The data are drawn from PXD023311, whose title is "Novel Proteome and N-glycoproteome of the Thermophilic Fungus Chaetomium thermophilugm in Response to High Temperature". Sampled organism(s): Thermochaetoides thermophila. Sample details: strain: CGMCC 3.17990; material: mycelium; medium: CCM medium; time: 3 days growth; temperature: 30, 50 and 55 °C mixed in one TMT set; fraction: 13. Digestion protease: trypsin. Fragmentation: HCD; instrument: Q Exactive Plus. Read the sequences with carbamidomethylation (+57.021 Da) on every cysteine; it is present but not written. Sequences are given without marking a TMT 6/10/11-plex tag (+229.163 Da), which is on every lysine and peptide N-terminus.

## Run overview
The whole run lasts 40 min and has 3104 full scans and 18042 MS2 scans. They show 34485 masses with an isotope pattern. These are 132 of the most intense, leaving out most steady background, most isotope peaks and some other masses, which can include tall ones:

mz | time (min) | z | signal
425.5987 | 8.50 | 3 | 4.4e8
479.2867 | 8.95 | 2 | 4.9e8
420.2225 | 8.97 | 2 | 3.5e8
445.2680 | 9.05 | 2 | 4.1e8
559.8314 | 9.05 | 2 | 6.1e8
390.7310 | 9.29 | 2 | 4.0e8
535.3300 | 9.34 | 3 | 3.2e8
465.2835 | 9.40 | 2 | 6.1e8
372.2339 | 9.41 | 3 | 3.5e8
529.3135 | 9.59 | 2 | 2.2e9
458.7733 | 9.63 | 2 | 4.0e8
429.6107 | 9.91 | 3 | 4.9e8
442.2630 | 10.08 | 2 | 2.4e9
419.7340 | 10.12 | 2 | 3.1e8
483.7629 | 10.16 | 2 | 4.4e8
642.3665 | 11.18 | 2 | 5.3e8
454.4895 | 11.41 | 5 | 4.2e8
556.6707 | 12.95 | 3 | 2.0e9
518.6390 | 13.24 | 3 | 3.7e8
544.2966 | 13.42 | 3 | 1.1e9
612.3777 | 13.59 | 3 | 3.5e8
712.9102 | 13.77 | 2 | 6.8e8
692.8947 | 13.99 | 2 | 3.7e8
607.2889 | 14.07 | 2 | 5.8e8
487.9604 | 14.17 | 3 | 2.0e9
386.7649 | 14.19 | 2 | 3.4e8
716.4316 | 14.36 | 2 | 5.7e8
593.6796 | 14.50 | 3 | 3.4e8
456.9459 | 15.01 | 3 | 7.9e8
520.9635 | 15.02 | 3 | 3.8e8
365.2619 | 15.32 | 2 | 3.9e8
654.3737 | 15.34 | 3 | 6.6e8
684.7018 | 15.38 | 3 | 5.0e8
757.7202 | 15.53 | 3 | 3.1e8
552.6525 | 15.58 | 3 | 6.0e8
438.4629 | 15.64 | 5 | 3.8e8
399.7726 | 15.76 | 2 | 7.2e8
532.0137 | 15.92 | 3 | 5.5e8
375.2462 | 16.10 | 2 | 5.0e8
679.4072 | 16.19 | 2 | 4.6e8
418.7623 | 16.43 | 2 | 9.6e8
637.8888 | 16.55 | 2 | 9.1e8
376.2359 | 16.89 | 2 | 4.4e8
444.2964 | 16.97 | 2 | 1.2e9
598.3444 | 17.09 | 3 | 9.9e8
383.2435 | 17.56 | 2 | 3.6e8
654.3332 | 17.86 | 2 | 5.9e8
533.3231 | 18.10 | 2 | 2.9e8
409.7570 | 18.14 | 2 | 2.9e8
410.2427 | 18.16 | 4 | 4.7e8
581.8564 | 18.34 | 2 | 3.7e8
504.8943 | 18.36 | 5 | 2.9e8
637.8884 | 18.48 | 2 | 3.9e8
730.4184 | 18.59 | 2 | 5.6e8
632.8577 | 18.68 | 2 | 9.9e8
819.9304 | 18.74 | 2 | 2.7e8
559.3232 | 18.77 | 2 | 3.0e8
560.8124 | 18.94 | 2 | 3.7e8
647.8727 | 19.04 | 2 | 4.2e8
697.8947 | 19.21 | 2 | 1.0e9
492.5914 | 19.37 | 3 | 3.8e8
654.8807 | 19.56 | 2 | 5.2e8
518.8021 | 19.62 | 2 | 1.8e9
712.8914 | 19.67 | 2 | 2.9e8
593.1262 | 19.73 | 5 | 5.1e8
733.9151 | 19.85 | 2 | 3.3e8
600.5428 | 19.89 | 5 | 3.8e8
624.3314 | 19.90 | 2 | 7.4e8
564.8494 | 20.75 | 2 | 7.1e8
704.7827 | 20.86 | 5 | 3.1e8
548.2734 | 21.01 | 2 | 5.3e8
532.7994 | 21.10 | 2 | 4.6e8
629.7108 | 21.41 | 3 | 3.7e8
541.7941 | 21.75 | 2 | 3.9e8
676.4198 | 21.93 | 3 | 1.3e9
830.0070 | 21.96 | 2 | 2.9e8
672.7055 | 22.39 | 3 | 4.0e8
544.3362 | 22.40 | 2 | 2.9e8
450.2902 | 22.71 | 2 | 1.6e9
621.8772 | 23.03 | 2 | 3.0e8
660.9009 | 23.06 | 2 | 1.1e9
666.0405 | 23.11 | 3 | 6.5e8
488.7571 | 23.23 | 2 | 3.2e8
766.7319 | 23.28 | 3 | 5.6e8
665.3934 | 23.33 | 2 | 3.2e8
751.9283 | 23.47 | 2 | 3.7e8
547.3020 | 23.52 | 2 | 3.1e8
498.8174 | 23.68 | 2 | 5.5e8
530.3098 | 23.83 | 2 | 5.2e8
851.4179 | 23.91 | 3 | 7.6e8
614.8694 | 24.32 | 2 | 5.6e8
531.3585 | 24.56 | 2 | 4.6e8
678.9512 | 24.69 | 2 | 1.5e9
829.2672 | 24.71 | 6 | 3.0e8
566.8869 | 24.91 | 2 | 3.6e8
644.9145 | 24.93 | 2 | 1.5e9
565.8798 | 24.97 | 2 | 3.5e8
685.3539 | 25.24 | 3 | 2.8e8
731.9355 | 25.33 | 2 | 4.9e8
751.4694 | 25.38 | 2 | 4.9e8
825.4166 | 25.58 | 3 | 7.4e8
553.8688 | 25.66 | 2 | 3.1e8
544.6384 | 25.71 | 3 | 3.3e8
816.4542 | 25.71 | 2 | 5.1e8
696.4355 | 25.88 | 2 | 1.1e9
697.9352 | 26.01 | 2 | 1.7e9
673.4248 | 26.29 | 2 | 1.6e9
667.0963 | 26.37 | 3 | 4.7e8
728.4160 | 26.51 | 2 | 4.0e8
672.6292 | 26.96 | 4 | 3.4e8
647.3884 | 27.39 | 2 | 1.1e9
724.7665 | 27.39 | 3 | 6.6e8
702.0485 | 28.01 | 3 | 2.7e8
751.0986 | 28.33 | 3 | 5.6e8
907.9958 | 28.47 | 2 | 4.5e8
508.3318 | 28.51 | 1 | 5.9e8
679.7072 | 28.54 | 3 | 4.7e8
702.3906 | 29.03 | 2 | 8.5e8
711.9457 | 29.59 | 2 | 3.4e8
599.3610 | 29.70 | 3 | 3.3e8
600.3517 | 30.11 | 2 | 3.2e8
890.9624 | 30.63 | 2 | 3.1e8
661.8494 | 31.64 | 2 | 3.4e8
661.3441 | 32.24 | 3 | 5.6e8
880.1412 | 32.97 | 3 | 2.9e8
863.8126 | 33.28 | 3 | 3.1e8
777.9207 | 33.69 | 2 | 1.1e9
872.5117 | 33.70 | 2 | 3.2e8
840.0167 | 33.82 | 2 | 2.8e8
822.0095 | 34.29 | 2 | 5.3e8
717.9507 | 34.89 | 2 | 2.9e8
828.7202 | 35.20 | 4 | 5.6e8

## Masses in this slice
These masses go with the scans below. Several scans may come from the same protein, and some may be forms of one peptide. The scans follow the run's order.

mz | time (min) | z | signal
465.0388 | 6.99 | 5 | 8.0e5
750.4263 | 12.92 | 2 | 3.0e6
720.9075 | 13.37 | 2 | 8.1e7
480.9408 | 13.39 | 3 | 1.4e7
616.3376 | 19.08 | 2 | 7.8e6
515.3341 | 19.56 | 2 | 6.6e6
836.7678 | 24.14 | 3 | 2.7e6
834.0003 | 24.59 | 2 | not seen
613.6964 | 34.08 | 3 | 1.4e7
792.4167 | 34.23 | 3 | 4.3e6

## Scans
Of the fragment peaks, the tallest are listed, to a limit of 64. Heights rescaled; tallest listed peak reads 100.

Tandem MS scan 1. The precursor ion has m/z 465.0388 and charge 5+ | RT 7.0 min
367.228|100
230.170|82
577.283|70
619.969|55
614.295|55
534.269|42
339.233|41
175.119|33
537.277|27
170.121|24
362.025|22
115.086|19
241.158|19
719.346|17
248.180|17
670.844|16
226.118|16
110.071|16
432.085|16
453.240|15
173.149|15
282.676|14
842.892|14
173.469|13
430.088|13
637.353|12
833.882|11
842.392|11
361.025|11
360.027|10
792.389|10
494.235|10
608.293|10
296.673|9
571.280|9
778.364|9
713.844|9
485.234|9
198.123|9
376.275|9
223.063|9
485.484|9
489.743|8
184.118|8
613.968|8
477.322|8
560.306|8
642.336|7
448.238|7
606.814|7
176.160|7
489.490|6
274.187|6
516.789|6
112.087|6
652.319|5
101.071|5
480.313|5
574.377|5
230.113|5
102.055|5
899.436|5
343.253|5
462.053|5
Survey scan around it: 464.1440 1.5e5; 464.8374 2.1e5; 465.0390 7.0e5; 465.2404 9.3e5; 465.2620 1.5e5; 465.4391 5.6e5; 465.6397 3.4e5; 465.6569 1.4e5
Peaks accounted for: 175.119 is y1, 494.235 is y4, 719.346 is y6, 537.277 is y9^2, 453.240 is y12^3, 534.269 is y15^3, 577.283 is y16^3, 619.969 is y17^3, 652.319 is y18^3, 367.228 is b1, 184.118 is b1^2, 296.673 is b3^2, 606.814 is y10-17^2, 642.336 is y11-17^2, 670.844 is y12-17^2, 792.389 is y15-17^2, 339.233 is a1, 198.123 is int(PQ-28), 226.118 is int(PQ), 101.071 is immonium Q, 102.055 is immonium E, 110.071 is immonium H, 112.087 is immonium R-17, 230.170 is cleaved tag
Top candidate: HPQEGGEGARPTRPQGFDR
How sure: 0.90
Other candidates: nothing close
From: Ubiquitin-like domain-containing protein (CTHT_0001840, G0RZ63, Chaetomium thermophilum)

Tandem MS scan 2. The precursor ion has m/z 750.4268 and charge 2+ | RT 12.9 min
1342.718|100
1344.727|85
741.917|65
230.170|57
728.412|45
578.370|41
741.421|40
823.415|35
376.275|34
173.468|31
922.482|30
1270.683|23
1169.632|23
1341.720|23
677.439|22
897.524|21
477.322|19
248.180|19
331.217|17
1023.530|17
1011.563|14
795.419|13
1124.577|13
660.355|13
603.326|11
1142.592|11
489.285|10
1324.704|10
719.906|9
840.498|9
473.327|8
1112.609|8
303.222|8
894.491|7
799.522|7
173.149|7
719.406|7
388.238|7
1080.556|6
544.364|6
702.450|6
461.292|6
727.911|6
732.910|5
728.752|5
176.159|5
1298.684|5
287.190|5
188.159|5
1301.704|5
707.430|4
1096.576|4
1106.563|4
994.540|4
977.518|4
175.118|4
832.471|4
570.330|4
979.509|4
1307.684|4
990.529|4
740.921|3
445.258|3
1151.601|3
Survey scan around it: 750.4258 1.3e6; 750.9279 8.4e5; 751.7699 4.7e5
Peaks accounted for: 376.275 is y1, 477.322 is y2, 578.370 is y3, 677.439 is y4, 840.498 is y5, 897.524 is y6, 1011.563 is y7, 1112.609 is y8, 1169.632 is y9, 331.217 is b1, 388.238 is b2, 489.285 is b3, 603.326 is b4, 660.355 is b5, 823.415 is b6, 922.482 is b7, 1023.530 is b8, 1124.577 is b9, 994.540 is y7-17, 1106.563 is b9-18, 303.222 is a1, 461.292 is a3, 795.419 is a6, 894.491 is a7, 1096.576 is a9, 741.421 is prec-18^2, 741.917 is prec-17^2, 230.170 is cleaved tag
Top candidate: TGTNGYVTTK
How sure: 0.99
Other candidates: nothing close
From: N-acetylmuramoyl-L-alanine amidase (CTHT_0004320, G0RZV3, Chaetomium thermophilum)

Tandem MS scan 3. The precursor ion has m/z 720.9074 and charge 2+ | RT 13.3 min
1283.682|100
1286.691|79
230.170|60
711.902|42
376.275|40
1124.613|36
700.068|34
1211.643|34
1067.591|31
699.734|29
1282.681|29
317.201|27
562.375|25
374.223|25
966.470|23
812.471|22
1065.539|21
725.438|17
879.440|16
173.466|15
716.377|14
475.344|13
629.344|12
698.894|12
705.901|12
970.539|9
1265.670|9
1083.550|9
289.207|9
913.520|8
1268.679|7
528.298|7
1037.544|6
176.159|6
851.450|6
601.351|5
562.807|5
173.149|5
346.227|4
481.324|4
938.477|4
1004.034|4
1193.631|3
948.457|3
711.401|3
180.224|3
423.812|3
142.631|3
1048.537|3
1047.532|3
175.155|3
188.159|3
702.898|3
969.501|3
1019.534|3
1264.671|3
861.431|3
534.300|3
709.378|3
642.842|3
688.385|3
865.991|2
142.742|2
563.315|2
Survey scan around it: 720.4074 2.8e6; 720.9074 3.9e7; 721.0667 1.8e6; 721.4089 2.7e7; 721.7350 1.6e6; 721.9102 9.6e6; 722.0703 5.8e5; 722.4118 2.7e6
Peaks accounted for: 376.275 is y1, 475.344 is y2, 562.375 is y3, 725.438 is y4, 812.471 is y5, 913.520 is y6, 970.539 is y7, 1067.591 is y8, 534.300 is y8^2, 1124.613 is y9, 562.807 is y9^2, 317.201 is b1, 374.223 is b2, 528.298 is b4, 629.344 is b5, 716.377 is b6, 879.440 is b7, 966.470 is b8, 1065.539 is b9, 861.431 is b7-18, 948.457 is b8-18, 1047.532 is b9-18, 289.207 is a1, 346.227 is a2, 601.351 is a5, 688.385 is a6, 851.450 is a7, 938.477 is a8, 1037.544 is a9, 711.902 is prec-18^2, 230.170 is cleaved tag, 1048.537 is b9-18 isotope
Top candidate: SGPGTSYSVK
How sure: 0.99
Other candidates: nothing close
From: N-acetylmuramoyl-L-alanine amidase (CTHT_0004320, G0RZV3, Chaetomium thermophilum)

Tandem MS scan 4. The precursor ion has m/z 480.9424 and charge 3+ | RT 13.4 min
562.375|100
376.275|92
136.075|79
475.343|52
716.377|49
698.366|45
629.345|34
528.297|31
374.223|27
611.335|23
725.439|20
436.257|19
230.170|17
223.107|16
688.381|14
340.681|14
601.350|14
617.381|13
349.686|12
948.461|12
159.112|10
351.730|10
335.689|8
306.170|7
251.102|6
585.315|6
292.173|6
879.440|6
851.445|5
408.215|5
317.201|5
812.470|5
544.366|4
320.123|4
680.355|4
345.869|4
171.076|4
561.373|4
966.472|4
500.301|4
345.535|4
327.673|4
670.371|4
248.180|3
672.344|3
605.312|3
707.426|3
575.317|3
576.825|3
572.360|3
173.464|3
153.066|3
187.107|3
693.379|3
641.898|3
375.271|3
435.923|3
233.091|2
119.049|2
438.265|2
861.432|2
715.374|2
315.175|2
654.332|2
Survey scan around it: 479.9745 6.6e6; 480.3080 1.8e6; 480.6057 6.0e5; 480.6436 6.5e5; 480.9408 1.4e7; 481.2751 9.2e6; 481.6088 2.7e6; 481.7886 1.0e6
Same neutral mass as scan 3, at another charge and at about the same time. Shared peaks include that scan's b6, b7, b8, y1, y2, y3, y4 and y5.
Peaks accounted for: 376.275 is y1, 475.343 is y2, 562.375 is y3, 725.439 is y4, 812.470 is y5, 317.201 is b1, 374.223 is b2, 528.297 is b4, 629.345 is b5, 716.377 is b6, 879.440 is b7, 966.472 is b8, 544.366 is y3-18, 707.426 is y4-18, 611.335 is b5-18, 698.366 is b6-18, 861.432 is b7-18, 948.461 is b8-18, 500.301 is a4, 601.350 is a5, 688.381 is a6, 851.445 is a7, 159.112 is int(SV-28), 187.107 is int(SV), 223.107 is int(SY-28), 233.091 is int(SY-18), 251.102 is int(SY), 136.075 is immonium Y, 230.170 is cleaved tag
Top candidate: SGPGTSYSVK
How sure: 0.99
Other candidates: nothing close
From: N-acetylmuramoyl-L-alanine amidase (CTHT_0004320, G0RZV3, Chaetomium thermophilum)

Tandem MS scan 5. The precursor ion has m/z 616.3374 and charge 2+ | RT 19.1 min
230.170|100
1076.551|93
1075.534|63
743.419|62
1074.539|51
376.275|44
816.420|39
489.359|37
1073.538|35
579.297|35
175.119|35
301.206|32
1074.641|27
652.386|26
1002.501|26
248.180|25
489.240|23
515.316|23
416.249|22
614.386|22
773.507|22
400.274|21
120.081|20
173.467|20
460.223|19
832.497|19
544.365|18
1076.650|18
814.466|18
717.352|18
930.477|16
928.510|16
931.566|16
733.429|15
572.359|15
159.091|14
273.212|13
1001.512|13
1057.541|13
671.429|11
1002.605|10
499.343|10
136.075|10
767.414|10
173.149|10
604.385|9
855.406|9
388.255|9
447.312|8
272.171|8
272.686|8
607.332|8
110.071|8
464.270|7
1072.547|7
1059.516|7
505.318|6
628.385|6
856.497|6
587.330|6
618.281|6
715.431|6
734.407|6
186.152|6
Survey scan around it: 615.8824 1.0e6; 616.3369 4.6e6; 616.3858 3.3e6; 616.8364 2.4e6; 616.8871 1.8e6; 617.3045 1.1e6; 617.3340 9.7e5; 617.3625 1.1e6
Peaks accounted for: 175.119 is y1, 489.240 is y4, 618.281 is y5, 717.352 is y6, 816.420 is y7, 416.249 is b1, 515.316 is b2, 614.386 is b3, 814.466 is b5, 928.510 is b6, 1057.541 is b7, 388.255 is a1, 607.332 is prec-18^2, 159.091 is immonium W, 230.170 is cleaved tag
Top candidate: WVVEANER
How sure: 0.90
Other candidates: nothing close
From: Putative GTP binding protein (CTHT_0031270, G0S4J9, Chaetomium thermophilum)
Looks chimeric with: AVVEDLK, 2+, precursor 616.39. Ions: 376.275 is y1, 400.274 is b2, 489.359 is y2, 499.343 is b3, 604.385 is y3, 628.385 is b4, 733.429 is y4, 832.497 is y5, 856.497 is b6, 931.566 is y6

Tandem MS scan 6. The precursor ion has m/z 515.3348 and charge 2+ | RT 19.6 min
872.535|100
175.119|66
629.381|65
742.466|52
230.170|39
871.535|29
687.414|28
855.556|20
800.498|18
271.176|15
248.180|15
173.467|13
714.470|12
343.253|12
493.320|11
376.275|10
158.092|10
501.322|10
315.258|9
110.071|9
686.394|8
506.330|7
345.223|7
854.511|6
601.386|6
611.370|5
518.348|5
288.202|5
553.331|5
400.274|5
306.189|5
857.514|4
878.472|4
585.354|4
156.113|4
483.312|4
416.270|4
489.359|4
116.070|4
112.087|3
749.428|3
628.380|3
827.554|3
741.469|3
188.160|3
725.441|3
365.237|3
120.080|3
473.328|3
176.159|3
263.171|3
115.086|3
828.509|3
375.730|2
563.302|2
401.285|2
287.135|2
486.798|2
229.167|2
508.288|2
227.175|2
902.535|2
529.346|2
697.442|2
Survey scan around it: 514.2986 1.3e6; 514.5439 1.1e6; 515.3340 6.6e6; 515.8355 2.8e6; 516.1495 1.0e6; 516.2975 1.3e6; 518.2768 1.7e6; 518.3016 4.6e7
Peaks accounted for: 175.119 is y1, 288.202 is y2, 401.285 is y3, 529.346 is y4, 687.414 is y6, 343.253 is b1, 400.274 is b2, 501.322 is b3, 629.381 is b4, 742.466 is b5, 855.556 is b6, 158.092 is y1-17, 271.176 is y2-17, 483.312 is b3-18, 611.370 is b4-18, 725.441 is b5-17, 315.258 is a1, 473.328 is a3, 601.386 is a4, 714.470 is a5, 827.554 is a6, 506.330 is prec-18^2, 227.175 is int(IL), 287.135 is int(GTQ), 112.087 is immonium R-17, 230.170 is cleaved tag
Top candidate: LGTQILR
How sure: 0.80
Other candidates: IGTQLLR 0.20
Mass alone cannot separate the I and L versions.
From: Pseudouridine synthase RsuA/RluA-like domain-containing protein (CTHT_0046360, G0S9L9, Chaetomium thermophilum)

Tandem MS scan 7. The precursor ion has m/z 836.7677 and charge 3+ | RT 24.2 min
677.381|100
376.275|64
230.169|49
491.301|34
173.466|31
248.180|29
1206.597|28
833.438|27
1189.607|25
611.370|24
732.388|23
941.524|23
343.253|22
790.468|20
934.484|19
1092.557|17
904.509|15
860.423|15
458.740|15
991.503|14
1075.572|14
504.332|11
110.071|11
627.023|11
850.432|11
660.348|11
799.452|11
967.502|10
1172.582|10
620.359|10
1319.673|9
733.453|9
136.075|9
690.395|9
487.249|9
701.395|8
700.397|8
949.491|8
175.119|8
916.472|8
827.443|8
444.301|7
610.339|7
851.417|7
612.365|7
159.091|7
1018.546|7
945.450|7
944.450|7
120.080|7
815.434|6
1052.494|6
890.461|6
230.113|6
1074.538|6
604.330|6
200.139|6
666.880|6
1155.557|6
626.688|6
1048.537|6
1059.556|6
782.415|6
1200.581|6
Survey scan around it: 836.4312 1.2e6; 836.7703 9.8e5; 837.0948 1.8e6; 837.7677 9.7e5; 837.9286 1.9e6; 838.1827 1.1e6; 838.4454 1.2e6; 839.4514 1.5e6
Peaks accounted for: 376.275 is y1, 491.301 is y2, 677.381 is y3, 790.468 is y4, 904.509 is y5, 1018.546 is y6, 1075.572 is y7, 1189.607 is y8, 343.253 is b1, 444.301 is b2, 604.330 is b3, 732.388 is b4, 833.438 is b5, 934.484 is b6, 991.503 is b7, 1092.557 is b8, 1206.597 is b9, 1319.673 is b10, 660.348 is y3-17, 1172.582 is y8-17, 815.434 is b5-18, 916.472 is b6-18, 1074.538 is b8-18, 230.113 is int(QT), 159.091 is immonium W, 230.169 is cleaved tag
Top candidate: ITCQTTGTNINGNNIWDK
How sure: 0.99
Other candidates: nothing close
From: N-acetylmuramoyl-L-alanine amidase (CTHT_0004320, G0RZV3, Chaetomium thermophilum)

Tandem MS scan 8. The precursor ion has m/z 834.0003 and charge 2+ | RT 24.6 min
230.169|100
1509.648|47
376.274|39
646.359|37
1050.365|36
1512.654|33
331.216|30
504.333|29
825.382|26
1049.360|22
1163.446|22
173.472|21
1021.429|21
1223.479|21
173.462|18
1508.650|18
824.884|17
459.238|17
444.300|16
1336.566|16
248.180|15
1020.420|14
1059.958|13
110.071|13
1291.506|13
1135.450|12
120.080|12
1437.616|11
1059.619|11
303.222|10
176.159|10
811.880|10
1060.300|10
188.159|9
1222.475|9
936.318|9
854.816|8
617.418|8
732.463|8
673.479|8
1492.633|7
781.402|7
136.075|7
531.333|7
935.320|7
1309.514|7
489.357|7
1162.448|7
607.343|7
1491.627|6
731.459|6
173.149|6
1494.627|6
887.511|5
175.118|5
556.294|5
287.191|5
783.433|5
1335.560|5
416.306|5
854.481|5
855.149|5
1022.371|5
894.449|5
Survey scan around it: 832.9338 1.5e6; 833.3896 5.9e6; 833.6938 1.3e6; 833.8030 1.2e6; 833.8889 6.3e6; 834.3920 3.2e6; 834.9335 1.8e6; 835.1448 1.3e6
Peaks accounted for: -
Top candidate: no confident match

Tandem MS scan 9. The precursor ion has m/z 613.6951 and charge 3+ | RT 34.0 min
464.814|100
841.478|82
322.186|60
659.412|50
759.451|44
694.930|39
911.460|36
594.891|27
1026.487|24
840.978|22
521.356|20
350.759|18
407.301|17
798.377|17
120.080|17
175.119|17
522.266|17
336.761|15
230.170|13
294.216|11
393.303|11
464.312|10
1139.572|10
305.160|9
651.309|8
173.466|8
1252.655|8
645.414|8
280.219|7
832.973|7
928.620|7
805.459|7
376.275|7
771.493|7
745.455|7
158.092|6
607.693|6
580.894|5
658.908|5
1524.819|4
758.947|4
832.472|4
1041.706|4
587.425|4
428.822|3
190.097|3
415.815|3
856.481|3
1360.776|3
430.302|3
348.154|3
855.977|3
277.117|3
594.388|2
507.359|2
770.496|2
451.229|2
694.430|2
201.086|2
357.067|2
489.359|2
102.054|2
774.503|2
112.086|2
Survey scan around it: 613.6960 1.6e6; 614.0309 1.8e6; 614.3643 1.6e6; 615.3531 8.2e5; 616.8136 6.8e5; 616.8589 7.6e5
Peaks accounted for: 175.119 is y1, 322.186 is y2, 451.229 is y3, 522.266 is y4, 651.309 is y5, 798.377 is y6, 911.460 is y7, 1026.487 is y8, 1139.572 is y9, 1252.655 is y10, 587.425 is b1, 294.216 is b1^2, 350.759 is b2^2, 407.301 is b3^2, 928.620 is b4, 464.814 is b4^2, 1041.706 is b5, 521.356 is b5^2, 594.891 is b6^2, 659.412 is b7^2, 694.930 is b8^2, 759.451 is b9^2, 158.092 is y1-17, 305.160 is y2-17, 607.693 is prec-18^3, 201.086 is int(EA), 277.117 is int(FE), 348.154 is int(FEA), 102.054 is immonium E, 112.086 is immonium R-17, 120.080 is immonium F, 230.170 is cleaved tag
Top candidate: KLIDIFEAEFR
How sure: 0.99
Other candidates: nothing close
From: Pseudouridine synthase RsuA/RluA-like domain-containing protein (CTHT_0046360, G0S9L9, Chaetomium thermophilum)

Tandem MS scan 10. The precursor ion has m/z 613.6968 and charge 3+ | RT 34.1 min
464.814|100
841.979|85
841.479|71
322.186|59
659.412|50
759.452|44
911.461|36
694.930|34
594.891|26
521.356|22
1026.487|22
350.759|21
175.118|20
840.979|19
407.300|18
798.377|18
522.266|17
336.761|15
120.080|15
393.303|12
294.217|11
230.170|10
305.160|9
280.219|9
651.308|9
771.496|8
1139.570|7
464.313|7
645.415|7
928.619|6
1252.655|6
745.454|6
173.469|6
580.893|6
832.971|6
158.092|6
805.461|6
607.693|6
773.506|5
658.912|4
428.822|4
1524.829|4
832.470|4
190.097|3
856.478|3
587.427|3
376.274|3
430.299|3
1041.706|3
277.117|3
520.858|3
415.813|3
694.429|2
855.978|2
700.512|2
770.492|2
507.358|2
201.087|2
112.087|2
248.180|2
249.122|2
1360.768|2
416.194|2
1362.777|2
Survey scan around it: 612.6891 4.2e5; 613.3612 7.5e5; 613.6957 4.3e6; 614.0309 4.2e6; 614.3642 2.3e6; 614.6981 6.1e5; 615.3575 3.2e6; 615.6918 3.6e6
Same precursor as scan 9 and at about the same time. The peaks in common include that scan's y2, y4, y5, y6, y7, y8, y9 and y10.
Peaks accounted for: 175.118 is y1, 322.186 is y2, 522.266 is y4, 651.308 is y5, 798.377 is y6, 911.461 is y7, 1026.487 is y8, 1139.570 is y9, 1252.655 is y10, 587.427 is b1, 294.217 is b1^2, 700.512 is b2, 350.759 is b2^2, 407.300 is b3^2, 928.619 is b4, 464.814 is b4^2, 1041.706 is b5, 521.356 is b5^2, 594.891 is b6^2, 659.412 is b7^2, 694.930 is b8^2, 759.452 is b9^2, 158.092 is y1-17, 305.160 is y2-17, 607.693 is prec-18^3, 201.087 is int(EA), 249.122 is int(FE-28), 277.117 is int(FE), 112.087 is immonium R-17, 120.080 is immonium F, 230.170 is cleaved tag
Top candidate: KLIDIFEAEFR
How sure: 0.99
Other candidates: nothing close
From: Pseudouridine synthase RsuA/RluA-like domain-containing protein (CTHT_0046360, G0S9L9, Chaetomium thermophilum)

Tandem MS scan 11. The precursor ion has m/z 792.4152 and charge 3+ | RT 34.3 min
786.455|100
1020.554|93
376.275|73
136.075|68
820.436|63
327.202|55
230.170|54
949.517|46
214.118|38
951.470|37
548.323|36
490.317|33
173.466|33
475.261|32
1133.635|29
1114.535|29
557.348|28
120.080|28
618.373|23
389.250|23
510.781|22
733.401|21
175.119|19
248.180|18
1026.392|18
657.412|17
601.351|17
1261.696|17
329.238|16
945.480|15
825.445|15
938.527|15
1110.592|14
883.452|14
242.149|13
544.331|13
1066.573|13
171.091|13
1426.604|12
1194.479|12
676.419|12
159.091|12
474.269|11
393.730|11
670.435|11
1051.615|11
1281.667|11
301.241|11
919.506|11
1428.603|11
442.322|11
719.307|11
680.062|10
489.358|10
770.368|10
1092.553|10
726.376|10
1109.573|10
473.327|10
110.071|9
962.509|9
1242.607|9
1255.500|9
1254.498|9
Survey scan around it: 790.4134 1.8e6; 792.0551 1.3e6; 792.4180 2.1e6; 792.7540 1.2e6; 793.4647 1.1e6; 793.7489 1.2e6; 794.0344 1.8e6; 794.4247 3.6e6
Peaks accounted for: 376.275 is y1, 490.317 is y2, 618.373 is y3, 733.401 is y4, 820.436 is y5, 951.470 is y6, 1114.535 is y7, 1242.607 is y8, 544.331 is b3, 657.412 is b4, 786.455 is b5, 949.517 is b6, 1020.554 is b7, 1133.635 is b8, 1261.696 is b9, 601.351 is y3-17, 242.149 is int(LQ), 136.075 is immonium Y, 230.170 is cleaved tag
Top candidate: LSNLEYALQYMSDQNK
How sure: 0.99
Other candidates: nothing close
From: AAA+ ATPase domain-containing protein (CTHT_0001250, G0RZ07, Chaetomium thermophilum)

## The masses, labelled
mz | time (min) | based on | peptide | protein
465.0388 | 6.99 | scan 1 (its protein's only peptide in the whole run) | HPQEGGEGARPTRPQGFDR | Ubiquitin-like domain-containing protein (G0RZ63) (rests on one peptide)
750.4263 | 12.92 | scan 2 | TGTNGYVTTK | N-acetylmuramoyl-L-alanine amidase (G0RZV3)
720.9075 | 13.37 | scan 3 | SGPGTSYSVK | N-acetylmuramoyl-L-alanine amidase (G0RZV3)
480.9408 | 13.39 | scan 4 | SGPGTSYSVK | N-acetylmuramoyl-L-alanine amidase (G0RZV3)
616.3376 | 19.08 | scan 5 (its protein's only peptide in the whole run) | WVVEANER | Putative GTP binding protein (G0S4J9) (rests on one peptide)
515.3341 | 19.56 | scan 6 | LGTQILR (I or L uncertain) | Pseudouridine synthase RsuA/RluA-like domain-containing protein (G0S9L9)
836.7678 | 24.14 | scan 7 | ITCQTTGTNINGNNIWDK | N-acetylmuramoyl-L-alanine amidase (G0RZV3)
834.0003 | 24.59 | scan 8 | unknown | -
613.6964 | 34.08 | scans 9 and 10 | KLIDIFEAEFR | Pseudouridine synthase RsuA/RluA-like domain-containing protein (G0S9L9)
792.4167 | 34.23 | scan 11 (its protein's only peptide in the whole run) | LSNLEYALQYMSDQNK | AAA+ ATPase domain-containing protein (G0RZ07) (rests on one peptide)

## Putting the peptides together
- Scans 2, 3, 4 and 7: 3 peptides of N-acetylmuramoyl-L-alanine amidase (CTHT_0004320, G0RZV3, Chaetomium thermophilum). These scans cover residues 33-42, 53-70 and 84-93 of its 237 residues.
- Scans 6, 9 and 10: 2 peptides of Pseudouridine synthase RsuA/RluA-like domain-containing protein (CTHT_0046360, G0S9L9, Chaetomium thermophilum). These scans cover residues 125-135 and 257-263 of its 526 residues.